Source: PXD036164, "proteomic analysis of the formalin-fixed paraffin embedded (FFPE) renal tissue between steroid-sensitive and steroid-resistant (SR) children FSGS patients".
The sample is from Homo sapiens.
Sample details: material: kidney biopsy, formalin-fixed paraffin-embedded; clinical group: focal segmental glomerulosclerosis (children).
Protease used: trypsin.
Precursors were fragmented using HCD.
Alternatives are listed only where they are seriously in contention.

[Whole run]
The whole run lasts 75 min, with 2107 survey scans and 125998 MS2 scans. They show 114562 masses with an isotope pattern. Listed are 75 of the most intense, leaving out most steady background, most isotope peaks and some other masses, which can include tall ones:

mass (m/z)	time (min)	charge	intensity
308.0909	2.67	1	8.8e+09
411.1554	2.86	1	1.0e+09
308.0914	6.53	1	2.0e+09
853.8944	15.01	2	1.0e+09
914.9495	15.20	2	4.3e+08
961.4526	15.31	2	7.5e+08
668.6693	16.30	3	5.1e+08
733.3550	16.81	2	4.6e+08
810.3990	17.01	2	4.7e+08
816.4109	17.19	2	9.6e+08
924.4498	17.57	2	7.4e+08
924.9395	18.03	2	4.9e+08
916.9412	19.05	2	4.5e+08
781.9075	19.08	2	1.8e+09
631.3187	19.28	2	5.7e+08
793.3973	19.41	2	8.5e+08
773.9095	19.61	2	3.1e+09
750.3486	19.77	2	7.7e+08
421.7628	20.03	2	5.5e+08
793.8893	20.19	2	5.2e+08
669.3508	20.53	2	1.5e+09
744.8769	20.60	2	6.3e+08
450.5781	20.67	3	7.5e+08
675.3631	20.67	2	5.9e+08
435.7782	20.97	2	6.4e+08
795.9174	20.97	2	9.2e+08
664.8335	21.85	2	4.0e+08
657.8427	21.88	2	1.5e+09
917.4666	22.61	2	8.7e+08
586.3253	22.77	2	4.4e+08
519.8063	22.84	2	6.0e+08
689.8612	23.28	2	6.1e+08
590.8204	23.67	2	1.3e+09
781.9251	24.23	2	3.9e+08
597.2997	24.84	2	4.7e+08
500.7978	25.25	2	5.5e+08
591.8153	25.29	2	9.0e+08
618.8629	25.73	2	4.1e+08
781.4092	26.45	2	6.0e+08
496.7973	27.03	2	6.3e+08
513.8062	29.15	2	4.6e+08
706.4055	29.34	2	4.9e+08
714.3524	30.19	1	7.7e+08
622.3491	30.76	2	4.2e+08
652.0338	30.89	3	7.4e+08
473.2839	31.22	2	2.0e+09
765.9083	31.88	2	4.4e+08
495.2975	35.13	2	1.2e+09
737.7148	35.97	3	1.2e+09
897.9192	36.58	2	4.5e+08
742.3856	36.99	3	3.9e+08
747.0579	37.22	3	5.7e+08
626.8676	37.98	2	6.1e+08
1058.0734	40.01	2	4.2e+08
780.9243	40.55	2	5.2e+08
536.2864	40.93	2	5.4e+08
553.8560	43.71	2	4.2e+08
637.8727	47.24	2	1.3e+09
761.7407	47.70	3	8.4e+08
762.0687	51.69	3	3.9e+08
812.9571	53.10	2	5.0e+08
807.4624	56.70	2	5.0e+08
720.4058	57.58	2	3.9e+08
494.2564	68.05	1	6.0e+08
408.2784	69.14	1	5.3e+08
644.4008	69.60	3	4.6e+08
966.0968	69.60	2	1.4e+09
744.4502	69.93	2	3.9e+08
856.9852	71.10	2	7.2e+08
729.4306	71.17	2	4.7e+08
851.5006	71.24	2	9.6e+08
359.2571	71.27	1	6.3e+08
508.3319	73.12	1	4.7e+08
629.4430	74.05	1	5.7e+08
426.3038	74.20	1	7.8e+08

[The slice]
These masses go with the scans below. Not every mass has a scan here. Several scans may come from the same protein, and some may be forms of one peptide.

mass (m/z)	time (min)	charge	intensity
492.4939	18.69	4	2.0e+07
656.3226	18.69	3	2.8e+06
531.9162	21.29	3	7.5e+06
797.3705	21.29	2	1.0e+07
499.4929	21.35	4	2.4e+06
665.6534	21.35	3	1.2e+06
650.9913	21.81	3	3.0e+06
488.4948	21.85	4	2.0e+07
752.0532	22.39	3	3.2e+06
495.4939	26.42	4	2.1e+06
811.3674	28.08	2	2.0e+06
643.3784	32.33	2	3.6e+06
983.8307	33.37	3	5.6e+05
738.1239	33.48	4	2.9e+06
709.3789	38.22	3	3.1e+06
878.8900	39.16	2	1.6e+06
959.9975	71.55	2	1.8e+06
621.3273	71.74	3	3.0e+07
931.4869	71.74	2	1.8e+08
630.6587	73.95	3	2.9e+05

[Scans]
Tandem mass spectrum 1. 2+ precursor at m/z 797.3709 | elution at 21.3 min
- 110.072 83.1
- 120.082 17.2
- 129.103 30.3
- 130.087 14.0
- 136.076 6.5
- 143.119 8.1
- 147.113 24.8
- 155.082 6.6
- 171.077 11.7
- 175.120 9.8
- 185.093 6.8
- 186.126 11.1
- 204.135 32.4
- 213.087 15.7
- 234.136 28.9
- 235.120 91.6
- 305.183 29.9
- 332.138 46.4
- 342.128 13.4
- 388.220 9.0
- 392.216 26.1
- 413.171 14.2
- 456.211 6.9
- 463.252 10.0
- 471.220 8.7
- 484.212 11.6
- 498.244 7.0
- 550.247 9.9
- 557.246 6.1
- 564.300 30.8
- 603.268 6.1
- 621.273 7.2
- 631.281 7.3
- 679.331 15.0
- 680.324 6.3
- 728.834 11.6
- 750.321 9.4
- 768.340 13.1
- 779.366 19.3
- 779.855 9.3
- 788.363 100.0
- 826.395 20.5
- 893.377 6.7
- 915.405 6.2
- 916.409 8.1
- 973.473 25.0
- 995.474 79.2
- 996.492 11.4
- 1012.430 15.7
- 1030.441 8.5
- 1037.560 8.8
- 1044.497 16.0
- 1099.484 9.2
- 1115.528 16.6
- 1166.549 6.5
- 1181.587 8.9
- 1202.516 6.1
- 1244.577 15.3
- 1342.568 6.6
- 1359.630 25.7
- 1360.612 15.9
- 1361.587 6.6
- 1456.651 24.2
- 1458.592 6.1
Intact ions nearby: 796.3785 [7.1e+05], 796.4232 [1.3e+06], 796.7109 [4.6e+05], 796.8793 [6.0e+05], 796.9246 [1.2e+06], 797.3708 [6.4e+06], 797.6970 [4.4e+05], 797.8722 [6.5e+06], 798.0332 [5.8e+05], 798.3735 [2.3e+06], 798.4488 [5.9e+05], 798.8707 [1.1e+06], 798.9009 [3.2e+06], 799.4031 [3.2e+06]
Peak identities:
y1: 147.11
y2: 204.14
y3: 305.18
y4: 392.22
y5: 463.25
y6: 564.30
y7: 679.33
y8: 826.40
y9: 973.47
y10: 1044.50
y11: 1115.53
y12: 1244.58
y13: 1359.63
y14: 1456.65
y14^2: 728.83
b2: 235.12
b6: 621.27
b7: 768.34
b8: 915.41
b9: 1030.44
b11: 1202.52
y1-H2O: 129.10
y1-NH3: 130.09
y2-H2O: 186.13
y13-NH3: 1342.57
b3-H2O: 332.14
b7-H2O: 750.32
b9-H2O: 1012.43
b10-H2O^2: 557.25
parent-H2O^2: 788.36
internal PD-CO: 185.09
internal PD: 213.09
internal PDEA: 413.17
imm. H: 110.07
imm. F: 120.08
Top candidate: HPDEAAFFDTASTGK
Probability: 0.99

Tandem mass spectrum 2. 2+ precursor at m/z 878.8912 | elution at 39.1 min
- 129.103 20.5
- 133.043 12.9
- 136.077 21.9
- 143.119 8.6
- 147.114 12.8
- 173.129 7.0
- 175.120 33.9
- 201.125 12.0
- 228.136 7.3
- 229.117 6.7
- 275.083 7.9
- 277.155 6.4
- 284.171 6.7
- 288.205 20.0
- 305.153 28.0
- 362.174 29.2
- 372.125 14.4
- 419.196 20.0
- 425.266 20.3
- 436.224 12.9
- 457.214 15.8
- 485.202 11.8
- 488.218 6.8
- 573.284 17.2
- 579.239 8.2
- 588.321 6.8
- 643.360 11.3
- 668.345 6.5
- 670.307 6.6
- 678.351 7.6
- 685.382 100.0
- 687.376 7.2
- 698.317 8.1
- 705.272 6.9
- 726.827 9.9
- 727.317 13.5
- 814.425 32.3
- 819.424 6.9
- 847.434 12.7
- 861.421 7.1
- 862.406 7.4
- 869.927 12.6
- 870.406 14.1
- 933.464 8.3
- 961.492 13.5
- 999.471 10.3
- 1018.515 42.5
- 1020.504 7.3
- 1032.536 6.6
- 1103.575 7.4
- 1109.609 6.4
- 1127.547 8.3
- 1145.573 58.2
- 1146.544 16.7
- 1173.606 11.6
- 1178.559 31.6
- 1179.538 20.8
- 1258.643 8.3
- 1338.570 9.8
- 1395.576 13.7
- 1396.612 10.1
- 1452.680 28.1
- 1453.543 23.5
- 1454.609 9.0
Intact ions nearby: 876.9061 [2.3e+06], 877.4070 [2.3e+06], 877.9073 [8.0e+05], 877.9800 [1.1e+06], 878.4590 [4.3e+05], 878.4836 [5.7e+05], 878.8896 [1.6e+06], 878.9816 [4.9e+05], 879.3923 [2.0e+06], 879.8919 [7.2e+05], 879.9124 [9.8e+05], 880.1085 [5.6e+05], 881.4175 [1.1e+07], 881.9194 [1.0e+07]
Peak identities:
y1: 175.12
y2: 288.21
y3: 425.27
y4: 588.32
y5: 685.38
y6: 814.43
y7: 961.49
y8: 1018.52
y9: 1178.56
y10: 1338.57
y12^2: 726.83
b2: 305.15
b3: 362.17
b4: 419.20
y5-NH3: 668.35
a2: 277.16
internal IGG: 228.14
internal GGC(cam): 275.08
imm. C(cam): 133.04
imm. Y: 136.08
Top candidate: (fo)-YIGGC(cam)C(cam)GFEPYHIR
Probability: 0.90

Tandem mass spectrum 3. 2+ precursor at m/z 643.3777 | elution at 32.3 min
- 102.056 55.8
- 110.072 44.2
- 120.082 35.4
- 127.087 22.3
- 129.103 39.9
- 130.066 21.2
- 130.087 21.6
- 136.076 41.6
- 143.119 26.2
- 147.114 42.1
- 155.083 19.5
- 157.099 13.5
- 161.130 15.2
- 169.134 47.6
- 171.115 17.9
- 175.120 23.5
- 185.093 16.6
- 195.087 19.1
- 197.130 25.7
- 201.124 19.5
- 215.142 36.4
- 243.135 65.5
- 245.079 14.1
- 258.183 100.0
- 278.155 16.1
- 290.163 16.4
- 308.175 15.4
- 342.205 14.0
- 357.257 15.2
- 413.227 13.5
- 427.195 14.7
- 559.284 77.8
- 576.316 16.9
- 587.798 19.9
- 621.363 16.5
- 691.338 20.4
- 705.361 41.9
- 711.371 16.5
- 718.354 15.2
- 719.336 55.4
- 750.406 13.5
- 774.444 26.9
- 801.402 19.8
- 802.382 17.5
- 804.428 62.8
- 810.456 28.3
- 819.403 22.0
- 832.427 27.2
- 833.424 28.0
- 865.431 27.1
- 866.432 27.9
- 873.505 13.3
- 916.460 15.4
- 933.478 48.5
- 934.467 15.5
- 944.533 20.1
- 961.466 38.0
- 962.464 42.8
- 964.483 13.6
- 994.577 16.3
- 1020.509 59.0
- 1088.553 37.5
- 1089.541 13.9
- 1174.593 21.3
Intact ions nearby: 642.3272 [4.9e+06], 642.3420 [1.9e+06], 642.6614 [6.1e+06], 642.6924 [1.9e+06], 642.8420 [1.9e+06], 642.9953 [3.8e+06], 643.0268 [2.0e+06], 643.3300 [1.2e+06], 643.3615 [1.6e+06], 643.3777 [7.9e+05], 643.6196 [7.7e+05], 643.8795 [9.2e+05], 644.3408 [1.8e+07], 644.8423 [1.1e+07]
Peak identities:
y1: 147.11
y7: 774.44
y8: 873.51
y9: 944.53
b2: 243.14
b3: 342.21
y1-H2O: 129.10
y1-NH3: 130.09
y2-NH3: 201.12
a2: 215.14
imm. E: 102.06
Top candidate: LEVAVLQESVAK
Probability: 0.90
Looks chimeric with: IGPSEVENALMK/2 at m/z 644.34, with b2 171.12, y2 278.16, y6 705.36, y7 804.43, y8 933.48, y9 1020.51

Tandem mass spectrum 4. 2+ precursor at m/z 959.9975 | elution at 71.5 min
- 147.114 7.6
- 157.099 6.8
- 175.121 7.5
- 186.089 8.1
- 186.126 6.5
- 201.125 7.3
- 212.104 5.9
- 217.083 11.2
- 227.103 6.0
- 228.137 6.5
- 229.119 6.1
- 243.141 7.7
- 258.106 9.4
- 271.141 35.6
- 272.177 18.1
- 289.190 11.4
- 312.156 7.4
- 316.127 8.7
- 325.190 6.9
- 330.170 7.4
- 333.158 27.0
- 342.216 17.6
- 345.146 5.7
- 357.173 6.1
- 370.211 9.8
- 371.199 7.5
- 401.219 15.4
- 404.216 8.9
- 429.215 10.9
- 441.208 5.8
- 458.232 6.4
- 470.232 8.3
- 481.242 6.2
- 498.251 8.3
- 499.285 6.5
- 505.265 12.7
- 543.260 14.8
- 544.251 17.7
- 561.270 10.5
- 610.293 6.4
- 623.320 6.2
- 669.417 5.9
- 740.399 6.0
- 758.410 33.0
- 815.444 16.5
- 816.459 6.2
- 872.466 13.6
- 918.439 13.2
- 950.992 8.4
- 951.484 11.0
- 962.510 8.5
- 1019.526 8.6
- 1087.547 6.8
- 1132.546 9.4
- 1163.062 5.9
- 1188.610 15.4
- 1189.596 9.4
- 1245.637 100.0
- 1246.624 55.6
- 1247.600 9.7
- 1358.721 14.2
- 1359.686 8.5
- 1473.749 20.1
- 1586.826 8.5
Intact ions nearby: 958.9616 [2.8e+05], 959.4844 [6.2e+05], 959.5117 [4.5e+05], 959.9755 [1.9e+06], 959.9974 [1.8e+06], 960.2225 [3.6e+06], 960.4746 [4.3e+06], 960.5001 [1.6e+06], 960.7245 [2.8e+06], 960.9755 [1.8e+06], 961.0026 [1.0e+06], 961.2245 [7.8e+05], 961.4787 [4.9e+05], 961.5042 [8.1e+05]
Peak identities:
y1: 175.12
y2: 272.18
y3: 401.22
y7: 815.44
y8: 962.51
y10: 1245.64
y10^2: 623.32
y11: 1358.72
y12: 1473.75
y13: 1586.83
b2: 186.09
b3: 333.16
b5: 561.27
b3-NH3: 316.13
b4-NH3: 429.22
b5-H2O: 543.26
b5-NH3: 544.25
parent-H2O^2: 950.99
parent-NH3^2: 951.48
Top candidate: QGFIDLPE(cam)FPFGLEPR
Probability: 0.60
Other contenders: QGFIDLPEFPFGLE(cam)PR, 0.10

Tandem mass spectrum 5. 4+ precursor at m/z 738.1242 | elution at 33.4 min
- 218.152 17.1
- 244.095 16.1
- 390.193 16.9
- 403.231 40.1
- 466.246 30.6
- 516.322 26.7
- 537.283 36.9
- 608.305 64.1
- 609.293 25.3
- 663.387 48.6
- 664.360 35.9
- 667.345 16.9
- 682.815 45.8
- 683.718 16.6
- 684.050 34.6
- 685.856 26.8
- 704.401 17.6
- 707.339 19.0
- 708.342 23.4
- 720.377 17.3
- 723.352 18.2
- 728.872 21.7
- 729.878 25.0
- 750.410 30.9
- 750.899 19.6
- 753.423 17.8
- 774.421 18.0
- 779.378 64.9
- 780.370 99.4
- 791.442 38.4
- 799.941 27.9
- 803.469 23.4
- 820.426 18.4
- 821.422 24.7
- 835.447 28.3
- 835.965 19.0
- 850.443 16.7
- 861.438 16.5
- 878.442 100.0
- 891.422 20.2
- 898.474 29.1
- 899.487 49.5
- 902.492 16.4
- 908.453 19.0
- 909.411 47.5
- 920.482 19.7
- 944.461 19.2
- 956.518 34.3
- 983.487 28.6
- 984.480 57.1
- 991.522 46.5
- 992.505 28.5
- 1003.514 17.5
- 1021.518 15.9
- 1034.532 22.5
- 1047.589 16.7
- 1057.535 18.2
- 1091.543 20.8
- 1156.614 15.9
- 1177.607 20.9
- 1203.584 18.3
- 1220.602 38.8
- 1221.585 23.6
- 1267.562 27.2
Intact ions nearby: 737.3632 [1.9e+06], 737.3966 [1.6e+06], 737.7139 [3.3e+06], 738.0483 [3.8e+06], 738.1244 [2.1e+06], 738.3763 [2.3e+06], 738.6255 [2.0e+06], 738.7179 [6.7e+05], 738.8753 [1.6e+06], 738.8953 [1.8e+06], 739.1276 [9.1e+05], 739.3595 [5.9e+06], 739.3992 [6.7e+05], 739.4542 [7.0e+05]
Peak identities:
y3: 466.25
y4: 537.28
y5: 608.31
y6: 723.35
y7: 780.37
y8: 909.41
y23^3: 821.42
b15^2: 750.41
b16^2: 799.94
b17^2: 835.45
b18^2: 899.49
b19^2: 956.52
y18-NH3^2: 984.48
b16-NH3^2: 791.44
internal GDA: 244.10
Top candidate: LSGTEAHVLGLVNHAVAQNEEGDAAYQR
Probability: 0.90
Looks chimeric with: LGEHNIDVLEGNEQFINAAK/3 at m/z 737.71, with y2 218.15, y4 403.23, y5 516.32, y6 663.39, b7 779.38, b8 878.44, y9 1034.53, y11 1220.60

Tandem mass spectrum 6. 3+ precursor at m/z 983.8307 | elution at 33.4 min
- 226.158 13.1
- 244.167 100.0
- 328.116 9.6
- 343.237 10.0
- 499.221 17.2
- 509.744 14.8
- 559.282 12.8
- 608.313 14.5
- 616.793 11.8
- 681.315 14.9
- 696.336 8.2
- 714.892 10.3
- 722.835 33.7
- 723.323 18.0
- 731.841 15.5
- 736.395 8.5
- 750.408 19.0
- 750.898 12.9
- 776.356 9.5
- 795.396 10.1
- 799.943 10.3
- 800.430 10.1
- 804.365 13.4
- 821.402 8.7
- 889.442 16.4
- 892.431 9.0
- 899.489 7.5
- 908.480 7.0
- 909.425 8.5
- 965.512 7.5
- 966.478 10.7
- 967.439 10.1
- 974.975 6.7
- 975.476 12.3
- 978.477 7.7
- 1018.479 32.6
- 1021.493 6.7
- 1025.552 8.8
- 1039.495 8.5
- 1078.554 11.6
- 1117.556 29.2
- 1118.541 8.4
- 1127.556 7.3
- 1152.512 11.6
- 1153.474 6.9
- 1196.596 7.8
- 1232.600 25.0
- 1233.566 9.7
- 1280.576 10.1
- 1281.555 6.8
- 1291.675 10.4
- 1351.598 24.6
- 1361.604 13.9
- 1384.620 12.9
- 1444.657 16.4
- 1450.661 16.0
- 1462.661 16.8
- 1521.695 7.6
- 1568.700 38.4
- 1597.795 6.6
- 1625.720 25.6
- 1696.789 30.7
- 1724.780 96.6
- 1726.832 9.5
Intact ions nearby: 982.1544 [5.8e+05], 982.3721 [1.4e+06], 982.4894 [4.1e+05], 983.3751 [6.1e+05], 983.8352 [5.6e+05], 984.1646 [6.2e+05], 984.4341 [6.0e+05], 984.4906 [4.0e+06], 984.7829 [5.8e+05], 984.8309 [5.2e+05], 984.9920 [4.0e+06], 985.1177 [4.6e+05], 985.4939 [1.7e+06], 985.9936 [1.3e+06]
The same neutral mass as scan 5, at another charge and at about the same time. Shared peaks include scan 5's b15^2, b16^2, b18^2, y5 and y8.
Peak identities:
y5: 608.31
y8: 909.43
y10: 1152.51
y11: 1280.58
y12: 1351.60
y13: 1450.66
y14: 1521.70
y19^2: 1021.49
y21^2: 1127.56
b6: 559.28
b7: 696.34
b8: 795.40
b9: 908.48
b10: 965.51
b14^2: 714.89
b15^2: 750.41
b16^2: 799.94
b18^2: 899.49
y21-H2O^2: 1118.54
Top candidate: LSGTEAHVLGLVNHAVAQNEEGDAAYQR
Probability: 0.90

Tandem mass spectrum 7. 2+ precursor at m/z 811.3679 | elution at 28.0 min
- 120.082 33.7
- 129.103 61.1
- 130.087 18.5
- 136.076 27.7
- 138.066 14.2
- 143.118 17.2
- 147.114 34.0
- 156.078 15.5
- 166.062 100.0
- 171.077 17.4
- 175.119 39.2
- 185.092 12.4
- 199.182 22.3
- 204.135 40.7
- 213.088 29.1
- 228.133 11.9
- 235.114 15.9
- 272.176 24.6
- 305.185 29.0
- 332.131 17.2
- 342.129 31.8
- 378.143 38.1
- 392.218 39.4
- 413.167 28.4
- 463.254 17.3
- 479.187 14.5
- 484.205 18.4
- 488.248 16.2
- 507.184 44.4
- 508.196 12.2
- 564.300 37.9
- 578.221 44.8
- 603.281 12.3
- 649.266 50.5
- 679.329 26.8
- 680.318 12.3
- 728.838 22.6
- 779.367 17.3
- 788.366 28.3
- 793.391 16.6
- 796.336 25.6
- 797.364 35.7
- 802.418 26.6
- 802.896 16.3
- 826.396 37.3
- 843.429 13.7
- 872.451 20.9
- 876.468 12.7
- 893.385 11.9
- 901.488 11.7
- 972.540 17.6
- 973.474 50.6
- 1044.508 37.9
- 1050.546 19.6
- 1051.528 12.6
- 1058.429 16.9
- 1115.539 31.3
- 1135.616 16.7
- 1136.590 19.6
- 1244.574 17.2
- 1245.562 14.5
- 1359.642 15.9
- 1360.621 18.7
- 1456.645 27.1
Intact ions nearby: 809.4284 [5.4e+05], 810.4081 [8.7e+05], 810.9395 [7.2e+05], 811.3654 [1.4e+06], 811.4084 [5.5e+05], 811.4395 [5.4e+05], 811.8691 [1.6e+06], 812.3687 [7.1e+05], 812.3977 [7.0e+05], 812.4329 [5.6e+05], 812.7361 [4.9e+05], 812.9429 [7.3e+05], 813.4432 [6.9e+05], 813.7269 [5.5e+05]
Compared with scan 1, the neutral mass is about 27.99 Da heavier. Shared peaks include that scan's y7, y8, y9, y10, y11, y12, y14 and y14^2. Shifted by that mass: scan 1's b6 to 649.27, b7 to 796.34, b9 to 1058.43.
Peak identities:
y1: 147.11
y2: 204.14
y3: 305.19
y4: 392.22
y5: 463.25
y6: 564.30
y7: 679.33
y8: 826.40
y9: 973.47
y10: 1044.51
y11: 1115.54
y12: 1244.57
y13^2: 680.32
y14: 1456.65
y14^2: 728.84
b1: 166.06
b3: 378.14
b4: 507.18
b5: 578.22
b6: 649.27
b7: 796.34
b9: 1058.43
y1-H2O: 129.10
y1-NH3: 130.09
a1: 138.07
internal PD-CO: 185.09
internal PD: 213.09
internal PDE: 342.13
internal PDEA: 413.17
internal PDEAA: 484.21
imm. F: 120.08
Top candidate: (fo)-HPDEAAFFDTASTGK
Probability: 0.90

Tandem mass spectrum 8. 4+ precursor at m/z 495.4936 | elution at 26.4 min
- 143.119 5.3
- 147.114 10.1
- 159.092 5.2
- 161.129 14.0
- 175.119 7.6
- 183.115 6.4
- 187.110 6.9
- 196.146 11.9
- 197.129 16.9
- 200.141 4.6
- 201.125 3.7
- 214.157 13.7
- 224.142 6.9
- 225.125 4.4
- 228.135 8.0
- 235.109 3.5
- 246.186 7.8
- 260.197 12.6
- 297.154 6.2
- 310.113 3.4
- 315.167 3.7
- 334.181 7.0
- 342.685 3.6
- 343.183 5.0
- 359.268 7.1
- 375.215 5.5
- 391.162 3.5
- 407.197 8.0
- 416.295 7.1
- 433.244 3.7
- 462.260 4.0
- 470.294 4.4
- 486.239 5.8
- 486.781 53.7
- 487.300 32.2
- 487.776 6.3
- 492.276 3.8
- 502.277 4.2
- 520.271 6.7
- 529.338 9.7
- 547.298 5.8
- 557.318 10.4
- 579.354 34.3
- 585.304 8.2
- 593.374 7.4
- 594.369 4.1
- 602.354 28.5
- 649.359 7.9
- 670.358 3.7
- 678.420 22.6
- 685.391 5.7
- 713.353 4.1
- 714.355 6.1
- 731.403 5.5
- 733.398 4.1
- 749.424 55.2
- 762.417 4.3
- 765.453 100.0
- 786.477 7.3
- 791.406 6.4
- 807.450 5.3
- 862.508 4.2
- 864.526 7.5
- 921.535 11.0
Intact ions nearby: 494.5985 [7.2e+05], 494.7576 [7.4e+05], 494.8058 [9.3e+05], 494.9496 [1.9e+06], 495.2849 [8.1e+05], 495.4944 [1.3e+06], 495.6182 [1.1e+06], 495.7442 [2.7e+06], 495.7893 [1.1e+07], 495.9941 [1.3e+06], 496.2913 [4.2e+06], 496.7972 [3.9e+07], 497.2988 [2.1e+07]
Peak identities:
y1: 175.12
y4: 557.32
y6: 786.48
y7^2: 462.26
y9^2: 585.30
y11^2: 670.36
b3: 310.11
imm. W: 159.09
Top candidate: (fo)-HGSWGSGLDMHTKPWVR
Probability: 0.35

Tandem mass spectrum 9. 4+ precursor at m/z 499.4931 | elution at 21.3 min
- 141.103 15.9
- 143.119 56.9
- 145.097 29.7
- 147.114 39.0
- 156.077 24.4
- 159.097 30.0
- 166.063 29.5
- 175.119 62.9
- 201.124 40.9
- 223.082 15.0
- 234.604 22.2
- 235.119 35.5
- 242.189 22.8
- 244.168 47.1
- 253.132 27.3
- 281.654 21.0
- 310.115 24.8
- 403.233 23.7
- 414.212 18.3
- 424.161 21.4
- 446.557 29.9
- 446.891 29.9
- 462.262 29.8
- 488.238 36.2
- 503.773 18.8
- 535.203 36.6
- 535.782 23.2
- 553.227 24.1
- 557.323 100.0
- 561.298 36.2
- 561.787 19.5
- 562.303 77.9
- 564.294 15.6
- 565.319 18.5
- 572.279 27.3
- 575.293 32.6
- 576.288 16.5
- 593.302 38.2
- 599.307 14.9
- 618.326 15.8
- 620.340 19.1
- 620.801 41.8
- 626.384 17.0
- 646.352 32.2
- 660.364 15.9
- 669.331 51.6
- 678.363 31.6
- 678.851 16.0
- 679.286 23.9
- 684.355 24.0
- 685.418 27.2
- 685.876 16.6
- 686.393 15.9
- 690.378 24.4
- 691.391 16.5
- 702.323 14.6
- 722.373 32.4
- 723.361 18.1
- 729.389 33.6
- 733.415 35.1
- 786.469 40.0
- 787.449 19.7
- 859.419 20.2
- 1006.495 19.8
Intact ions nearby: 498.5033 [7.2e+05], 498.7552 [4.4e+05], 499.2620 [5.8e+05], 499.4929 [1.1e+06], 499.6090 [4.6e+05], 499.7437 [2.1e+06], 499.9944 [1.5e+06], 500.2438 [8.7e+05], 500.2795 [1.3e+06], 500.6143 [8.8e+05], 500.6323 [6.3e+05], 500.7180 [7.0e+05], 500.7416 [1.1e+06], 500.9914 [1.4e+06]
Peak identities:
y1: 175.12
y4: 557.32
y5: 685.42
y6: 786.47
y7^2: 462.26
y8^2: 535.78
y9^2: 593.30
b1: 166.06
b2: 223.08
b3: 310.12
y9-CH4SO^2: 561.30
y11-H2O^2: 669.33
b5-H2O: 535.20
Top candidate: (fo)-HGSWGSGLDM(ox)HTKPWVR
Probability: 0.85

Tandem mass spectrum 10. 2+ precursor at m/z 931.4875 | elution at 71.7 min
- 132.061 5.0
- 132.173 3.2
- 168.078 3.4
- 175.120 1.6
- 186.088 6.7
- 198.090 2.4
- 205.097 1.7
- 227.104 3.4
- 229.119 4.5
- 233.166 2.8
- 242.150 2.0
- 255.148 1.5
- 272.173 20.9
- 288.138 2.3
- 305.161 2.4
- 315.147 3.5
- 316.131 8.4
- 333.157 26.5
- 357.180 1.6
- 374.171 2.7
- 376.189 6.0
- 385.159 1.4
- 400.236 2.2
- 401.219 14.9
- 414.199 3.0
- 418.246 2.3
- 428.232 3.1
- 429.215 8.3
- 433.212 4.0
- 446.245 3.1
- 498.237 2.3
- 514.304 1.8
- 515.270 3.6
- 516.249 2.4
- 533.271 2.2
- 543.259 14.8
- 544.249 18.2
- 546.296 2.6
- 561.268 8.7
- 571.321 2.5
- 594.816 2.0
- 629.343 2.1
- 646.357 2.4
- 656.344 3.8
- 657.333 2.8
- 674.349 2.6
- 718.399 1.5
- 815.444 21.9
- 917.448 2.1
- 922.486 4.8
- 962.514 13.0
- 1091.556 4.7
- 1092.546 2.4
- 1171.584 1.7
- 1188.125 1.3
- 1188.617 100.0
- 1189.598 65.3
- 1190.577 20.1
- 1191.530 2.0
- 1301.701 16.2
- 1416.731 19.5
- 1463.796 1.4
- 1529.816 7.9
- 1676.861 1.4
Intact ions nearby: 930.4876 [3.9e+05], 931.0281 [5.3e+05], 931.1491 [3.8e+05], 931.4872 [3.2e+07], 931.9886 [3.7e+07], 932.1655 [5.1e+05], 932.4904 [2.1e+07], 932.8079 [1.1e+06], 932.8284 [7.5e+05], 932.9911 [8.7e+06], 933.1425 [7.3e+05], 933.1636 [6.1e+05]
Peak identities:
y1: 175.12
y2: 272.17
y3: 401.22
y4: 514.30
y5: 571.32
y6: 718.40
y7: 815.44
y8: 962.51
y9: 1091.56
y10: 1188.62
y10^2: 594.82
y11: 1301.70
y12: 1416.73
y13: 1529.82
y14: 1676.86
b2: 186.09
b3: 333.16
b4: 446.25
b5: 561.27
b6: 674.35
y2-NH3: 255.15
y10-NH3: 1171.58
b2-H2O: 168.08
b3-H2O: 315.15
b3-NH3: 316.13
b4-H2O: 428.23
b4-NH3: 429.22
b5-H2O: 543.26
b5-NH3: 544.25
b6-H2O: 656.34
b6-NH3: 657.33
a3: 305.16
a4: 418.25
a6: 646.36
parent-H2O^2: 922.49
internal GF: 205.10
internal PE: 227.10
internal ID: 229.12
internal PEF: 374.17
internal FID: 376.19
internal GFID: 433.21
Top candidate: QGFIDLPEFPFGLEPR
Probability: 0.99

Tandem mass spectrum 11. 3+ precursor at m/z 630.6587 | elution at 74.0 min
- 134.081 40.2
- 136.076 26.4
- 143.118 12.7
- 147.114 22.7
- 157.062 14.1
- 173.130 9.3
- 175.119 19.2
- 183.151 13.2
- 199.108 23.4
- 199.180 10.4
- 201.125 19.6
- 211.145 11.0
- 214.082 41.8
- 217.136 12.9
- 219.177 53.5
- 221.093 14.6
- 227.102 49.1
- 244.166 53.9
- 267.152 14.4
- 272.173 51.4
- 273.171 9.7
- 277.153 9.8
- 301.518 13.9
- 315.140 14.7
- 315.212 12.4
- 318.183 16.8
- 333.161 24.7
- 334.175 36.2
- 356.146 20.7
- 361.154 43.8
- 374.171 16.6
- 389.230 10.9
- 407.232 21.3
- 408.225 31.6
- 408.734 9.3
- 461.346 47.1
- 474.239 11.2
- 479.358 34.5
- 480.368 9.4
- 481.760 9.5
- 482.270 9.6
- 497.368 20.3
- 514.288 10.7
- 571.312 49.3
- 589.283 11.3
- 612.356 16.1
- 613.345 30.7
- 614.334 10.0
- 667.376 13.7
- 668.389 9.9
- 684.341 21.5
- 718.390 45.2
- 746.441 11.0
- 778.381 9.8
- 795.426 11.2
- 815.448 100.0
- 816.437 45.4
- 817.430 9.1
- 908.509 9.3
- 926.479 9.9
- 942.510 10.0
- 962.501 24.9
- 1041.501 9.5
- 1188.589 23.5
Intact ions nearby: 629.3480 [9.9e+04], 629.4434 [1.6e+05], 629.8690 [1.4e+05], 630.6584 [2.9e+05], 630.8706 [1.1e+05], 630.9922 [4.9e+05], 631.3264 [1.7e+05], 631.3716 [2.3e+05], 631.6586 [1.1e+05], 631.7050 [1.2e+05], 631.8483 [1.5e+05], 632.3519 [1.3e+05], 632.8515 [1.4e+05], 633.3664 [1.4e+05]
Relative to scan 10, the neutral mass is about 27.99 Da heavier. Recurring here: that scan's y1, y2, y5, y6, y7 and y8. Shifted by that mass: scan 10's b2 to 214.08, b3 to 361.15, b4 to 474.24.
Peak identities:
y1: 175.12
y2: 272.17
y5: 571.31
y6: 718.39
y7: 815.45
y7^2: 408.23
y8: 962.50
y8^2: 481.76
y10: 1188.59
b1: 157.06
b2: 214.08
b3: 361.15
b4: 474.24
y5-H2O^2: 277.15
b6-H2O: 684.34
a3: 333.16
internal GFI: 318.18
internal PEF: 374.17
Top candidate: (fo)-QGFIDLPEFPFGLEPR
Probability: 0.90

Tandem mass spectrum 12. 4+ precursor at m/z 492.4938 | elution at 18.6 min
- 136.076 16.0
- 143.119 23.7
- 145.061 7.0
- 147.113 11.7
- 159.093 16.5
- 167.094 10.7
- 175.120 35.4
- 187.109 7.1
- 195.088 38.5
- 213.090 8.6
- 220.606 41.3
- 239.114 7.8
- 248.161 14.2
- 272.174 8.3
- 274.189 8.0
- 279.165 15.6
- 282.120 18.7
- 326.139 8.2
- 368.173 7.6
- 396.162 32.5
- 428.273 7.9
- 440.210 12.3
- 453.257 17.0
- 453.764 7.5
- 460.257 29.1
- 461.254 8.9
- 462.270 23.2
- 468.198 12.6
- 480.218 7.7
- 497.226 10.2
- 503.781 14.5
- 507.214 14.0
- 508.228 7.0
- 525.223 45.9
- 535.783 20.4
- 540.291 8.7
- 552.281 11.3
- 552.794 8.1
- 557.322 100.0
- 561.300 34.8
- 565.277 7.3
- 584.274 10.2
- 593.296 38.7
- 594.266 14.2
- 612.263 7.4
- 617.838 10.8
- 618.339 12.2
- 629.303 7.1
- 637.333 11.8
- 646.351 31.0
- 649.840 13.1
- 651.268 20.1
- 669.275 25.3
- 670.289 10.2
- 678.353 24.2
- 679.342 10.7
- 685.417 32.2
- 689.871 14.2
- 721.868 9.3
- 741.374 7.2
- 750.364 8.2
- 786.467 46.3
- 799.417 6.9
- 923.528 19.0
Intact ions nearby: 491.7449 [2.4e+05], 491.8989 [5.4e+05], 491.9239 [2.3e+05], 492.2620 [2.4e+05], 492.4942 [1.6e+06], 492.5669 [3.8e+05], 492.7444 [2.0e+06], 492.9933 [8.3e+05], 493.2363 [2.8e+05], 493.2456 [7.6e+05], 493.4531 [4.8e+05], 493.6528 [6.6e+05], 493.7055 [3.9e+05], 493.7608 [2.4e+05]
Relative to scan 9, the neutral mass is about 28.00 Da lighter. The peaks in common include that scan's y1, y4, y5, y6, y7^2, y8^2 and y9^2. Shifted by that mass: scan 9's b2 to 195.09, b3 to 282.12.
Peak identities:
y1: 175.12
y2: 274.19
y4: 557.32
y4^2: 279.17
y5: 685.42
y6: 786.47
y7: 923.53
y7^2: 462.27
y8^2: 535.78
y9^2: 593.30
y10^2: 649.84
y11^2: 678.35
y12^2: 721.87
b2: 195.09
b3: 282.12
b4: 468.20
b5: 525.22
b6: 612.26
b7: 669.28
y4-NH3: 540.29
y7-H2O^2: 453.26
y8-CH4SO^2: 503.78
y9-CH4SO^2: 561.30
y10-CH4SO^2: 617.84
y11-CH4SO^2: 646.35
y12-CH4SO^2: 689.87
y13-H2O^2: 741.37
b5-H2O: 507.21
b7-H2O: 651.27
b7-H2O^2: 326.14
a2: 167.09
a4: 440.21
a5: 497.23
internal GS: 145.06
internal HT: 239.11
imm. W: 159.09
y10-CH4SO^2+i: 618.34
Top candidate: HGSWGSGLDM(ox)HTKPWVR
Probability: 0.99

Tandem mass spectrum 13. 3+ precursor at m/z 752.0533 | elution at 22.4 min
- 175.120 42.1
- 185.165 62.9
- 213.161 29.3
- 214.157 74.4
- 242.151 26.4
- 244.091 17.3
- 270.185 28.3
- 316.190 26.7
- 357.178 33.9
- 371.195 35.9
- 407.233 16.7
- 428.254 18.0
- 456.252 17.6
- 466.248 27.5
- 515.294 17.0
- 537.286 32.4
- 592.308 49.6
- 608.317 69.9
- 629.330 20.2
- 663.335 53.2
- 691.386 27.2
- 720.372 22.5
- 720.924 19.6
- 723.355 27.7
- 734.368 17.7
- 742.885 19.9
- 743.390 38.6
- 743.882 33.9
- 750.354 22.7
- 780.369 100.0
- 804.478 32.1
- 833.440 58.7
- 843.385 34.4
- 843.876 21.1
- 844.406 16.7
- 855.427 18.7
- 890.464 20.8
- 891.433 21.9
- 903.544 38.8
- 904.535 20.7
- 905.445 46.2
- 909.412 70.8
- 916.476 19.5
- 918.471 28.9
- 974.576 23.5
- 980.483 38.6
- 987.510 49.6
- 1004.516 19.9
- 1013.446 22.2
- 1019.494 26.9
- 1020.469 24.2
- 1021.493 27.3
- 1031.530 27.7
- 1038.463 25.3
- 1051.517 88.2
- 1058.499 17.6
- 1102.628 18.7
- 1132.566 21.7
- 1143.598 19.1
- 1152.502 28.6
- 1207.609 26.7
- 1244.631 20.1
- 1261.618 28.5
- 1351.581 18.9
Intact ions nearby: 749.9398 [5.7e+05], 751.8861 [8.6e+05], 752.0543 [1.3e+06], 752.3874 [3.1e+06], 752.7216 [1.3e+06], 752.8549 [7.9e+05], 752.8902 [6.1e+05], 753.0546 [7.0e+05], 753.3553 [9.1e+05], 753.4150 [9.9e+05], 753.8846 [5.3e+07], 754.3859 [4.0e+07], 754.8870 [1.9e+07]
Against scan 5, this peptide measures about 695.33 Da lighter. Recurring here: scan 5's y3, y4, y5, y6, y7 and y8.
Peak identities:
y1: 175.12
y3: 466.25
y4: 537.29
y5: 608.32
y6: 723.36
y7: 780.37
y8: 909.41
y9: 1038.46
y10: 1152.50
y12: 1351.58
y19^2: 1021.49
b2: 213.16
b3: 270.19
b8: 804.48
b9: 903.54
b10: 974.58
b11: 1102.63
b20-H2O^2: 1031.53
a2: 185.17
internal AVA: 242.15
Top candidate: VLGLVNHAVAQNEEGDAAYQR
Probability: 0.99

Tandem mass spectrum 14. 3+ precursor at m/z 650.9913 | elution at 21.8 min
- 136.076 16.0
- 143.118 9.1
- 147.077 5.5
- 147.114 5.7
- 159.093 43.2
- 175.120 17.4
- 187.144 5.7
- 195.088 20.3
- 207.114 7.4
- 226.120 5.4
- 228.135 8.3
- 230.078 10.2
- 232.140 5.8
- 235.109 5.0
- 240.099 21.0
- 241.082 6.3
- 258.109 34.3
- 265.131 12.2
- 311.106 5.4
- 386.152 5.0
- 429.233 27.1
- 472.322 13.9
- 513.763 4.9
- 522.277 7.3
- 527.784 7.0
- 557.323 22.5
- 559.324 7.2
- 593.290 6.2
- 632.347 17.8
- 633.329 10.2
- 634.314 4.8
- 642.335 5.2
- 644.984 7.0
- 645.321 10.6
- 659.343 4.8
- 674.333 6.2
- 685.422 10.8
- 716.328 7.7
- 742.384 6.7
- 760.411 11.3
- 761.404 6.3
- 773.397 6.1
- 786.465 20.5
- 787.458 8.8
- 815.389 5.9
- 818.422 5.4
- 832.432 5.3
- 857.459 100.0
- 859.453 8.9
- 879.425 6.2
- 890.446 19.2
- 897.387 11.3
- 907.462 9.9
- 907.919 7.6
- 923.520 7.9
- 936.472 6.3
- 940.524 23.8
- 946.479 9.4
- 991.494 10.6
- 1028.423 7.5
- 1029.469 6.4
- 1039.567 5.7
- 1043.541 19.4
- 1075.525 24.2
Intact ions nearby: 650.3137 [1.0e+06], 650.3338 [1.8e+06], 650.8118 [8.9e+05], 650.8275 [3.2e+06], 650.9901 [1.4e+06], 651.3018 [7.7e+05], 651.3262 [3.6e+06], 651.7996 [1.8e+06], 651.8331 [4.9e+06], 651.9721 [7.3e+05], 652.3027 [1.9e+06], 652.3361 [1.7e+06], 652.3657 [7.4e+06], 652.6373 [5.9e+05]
Relative to scan 12, the neutral mass is about 15.99 Da lighter. Recurring here: that scan's b2, y1, y4, y5, y6 and y7. Shifted by that mass, divided by the ion's charge: scan 12's y8^2 to 527.78.
Peak identities:
y1: 175.12
y4: 557.32
y5: 685.42
y6: 786.47
y7: 923.52
y8^2: 527.78
y13^2: 742.38
b2: 195.09
b9: 897.39
b10: 1028.42
y10-NH3^2: 633.33
parent-H2O^3: 644.98
parent-NH3^3: 645.32
imm. W: 159.09
Top candidate: HGSWGSGLDMHTKPWVR
Probability: 0.99

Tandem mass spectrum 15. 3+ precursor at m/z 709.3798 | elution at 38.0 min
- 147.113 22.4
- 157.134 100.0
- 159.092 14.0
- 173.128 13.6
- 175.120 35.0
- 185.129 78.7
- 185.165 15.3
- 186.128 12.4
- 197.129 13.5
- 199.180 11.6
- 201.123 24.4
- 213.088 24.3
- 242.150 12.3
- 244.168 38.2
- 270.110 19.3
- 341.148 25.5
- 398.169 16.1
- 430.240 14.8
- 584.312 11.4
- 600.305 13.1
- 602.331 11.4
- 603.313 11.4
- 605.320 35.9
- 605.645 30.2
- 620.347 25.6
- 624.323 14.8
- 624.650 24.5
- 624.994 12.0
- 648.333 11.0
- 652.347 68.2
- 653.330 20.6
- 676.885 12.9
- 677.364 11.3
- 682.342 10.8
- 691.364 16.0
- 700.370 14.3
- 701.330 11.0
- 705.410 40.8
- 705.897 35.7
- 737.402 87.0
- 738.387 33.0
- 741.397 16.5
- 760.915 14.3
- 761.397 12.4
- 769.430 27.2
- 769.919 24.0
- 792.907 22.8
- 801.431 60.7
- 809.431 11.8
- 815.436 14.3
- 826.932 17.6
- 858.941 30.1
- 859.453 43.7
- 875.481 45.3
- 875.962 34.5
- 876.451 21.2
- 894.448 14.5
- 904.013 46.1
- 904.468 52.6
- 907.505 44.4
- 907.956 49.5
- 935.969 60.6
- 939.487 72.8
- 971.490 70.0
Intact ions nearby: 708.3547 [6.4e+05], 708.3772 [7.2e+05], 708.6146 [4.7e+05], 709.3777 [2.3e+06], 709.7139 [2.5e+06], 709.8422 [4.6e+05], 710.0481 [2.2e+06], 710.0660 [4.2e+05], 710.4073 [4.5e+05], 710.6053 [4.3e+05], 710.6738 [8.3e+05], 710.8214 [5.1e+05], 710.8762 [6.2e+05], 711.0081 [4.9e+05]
Peak identities:
y1: 175.12
y4: 430.24
y11^2: 652.35
y13^2: 737.40
y14^2: 801.43
y15^2: 858.94
y17^2: 935.97
y17^3: 624.32
y18^2: 971.49
b2: 185.13
b7: 653.33
y11-CH4SO^2: 620.35
y12-NH3^2: 700.37
y14-CH4SO^2: 769.43
y14-NH3^2: 792.91
a2: 157.13
internal LAG: 242.15
internal GPD: 270.11
internal PDQ: 341.15
internal GPDQ: 398.17
Top candidate: ALAGPDQGITEILM(ox)NRPSAR
Probability: 0.90

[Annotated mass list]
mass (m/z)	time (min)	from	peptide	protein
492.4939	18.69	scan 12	HGSWGSGLDM(ox)HTKPWVR	BHMT
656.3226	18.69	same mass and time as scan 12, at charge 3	HGSWGSGLDM(ox)HTKPWVR	BHMT
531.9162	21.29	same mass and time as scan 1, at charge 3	HPDEAAFFDTASTGK	FGA
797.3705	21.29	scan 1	HPDEAAFFDTASTGK	FGA
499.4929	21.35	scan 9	(fo)-HGSWGSGLDM(ox)HTKPWVR	BHMT
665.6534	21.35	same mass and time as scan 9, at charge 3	(fo)-HGSWGSGLDM(ox)HTKPWVR	BHMT
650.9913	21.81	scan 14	HGSWGSGLDMHTKPWVR	BHMT
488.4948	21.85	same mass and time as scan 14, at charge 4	HGSWGSGLDMHTKPWVR	BHMT
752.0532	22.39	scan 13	VLGLVNHAVAQNEEGDAAYQR	ECHDC2
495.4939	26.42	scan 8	(fo)-HGSWGSGLDMHTKPWVR (only a guess)	BHMT, if the peptide is right
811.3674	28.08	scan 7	(fo)-HPDEAAFFDTASTGK	FGA
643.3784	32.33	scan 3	LEVAVLQESVAK	PRODH
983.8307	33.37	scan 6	LSGTEAHVLGLVNHAVAQNEEGDAAYQR	ECHDC2
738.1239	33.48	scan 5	LSGTEAHVLGLVNHAVAQNEEGDAAYQR	ECHDC2
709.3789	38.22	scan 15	ALAGPDQGITEILM(ox)NRPSAR	ECHDC2
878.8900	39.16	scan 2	(fo)-YIGGC(cam)C(cam)GFEPYHIR	BHMT (or a close relative)
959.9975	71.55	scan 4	QGFIDLPE(cam)FPFGLEPR (uncertain)	BHMT, if the peptide is right
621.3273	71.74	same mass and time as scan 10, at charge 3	QGFIDLPEFPFGLEPR	BHMT
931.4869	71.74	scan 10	QGFIDLPEFPFGLEPR	BHMT
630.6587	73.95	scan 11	(fo)-QGFIDLPEFPFGLEPR	BHMT

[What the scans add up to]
- Scans 2, 9, 10, 11, 12 and 14: 3 peptides of Betaine--homocysteine S-methyltransferase 1 (BHMT, Q93088). These scans cover residues 259-274, 295-308 and 328-344 of its 406 residues. 1 of the peptides could also come from a close relative. Scans 4 and 8 may belong here too.
- Scans 5, 6, 13 and 15: 3 peptides of Enoyl-CoA hydratase domain-containing protein 2, mitochondrial (ECHDC2, Q86YB7). These scans cover residues 34-53 and 196-223 of its 292 residues.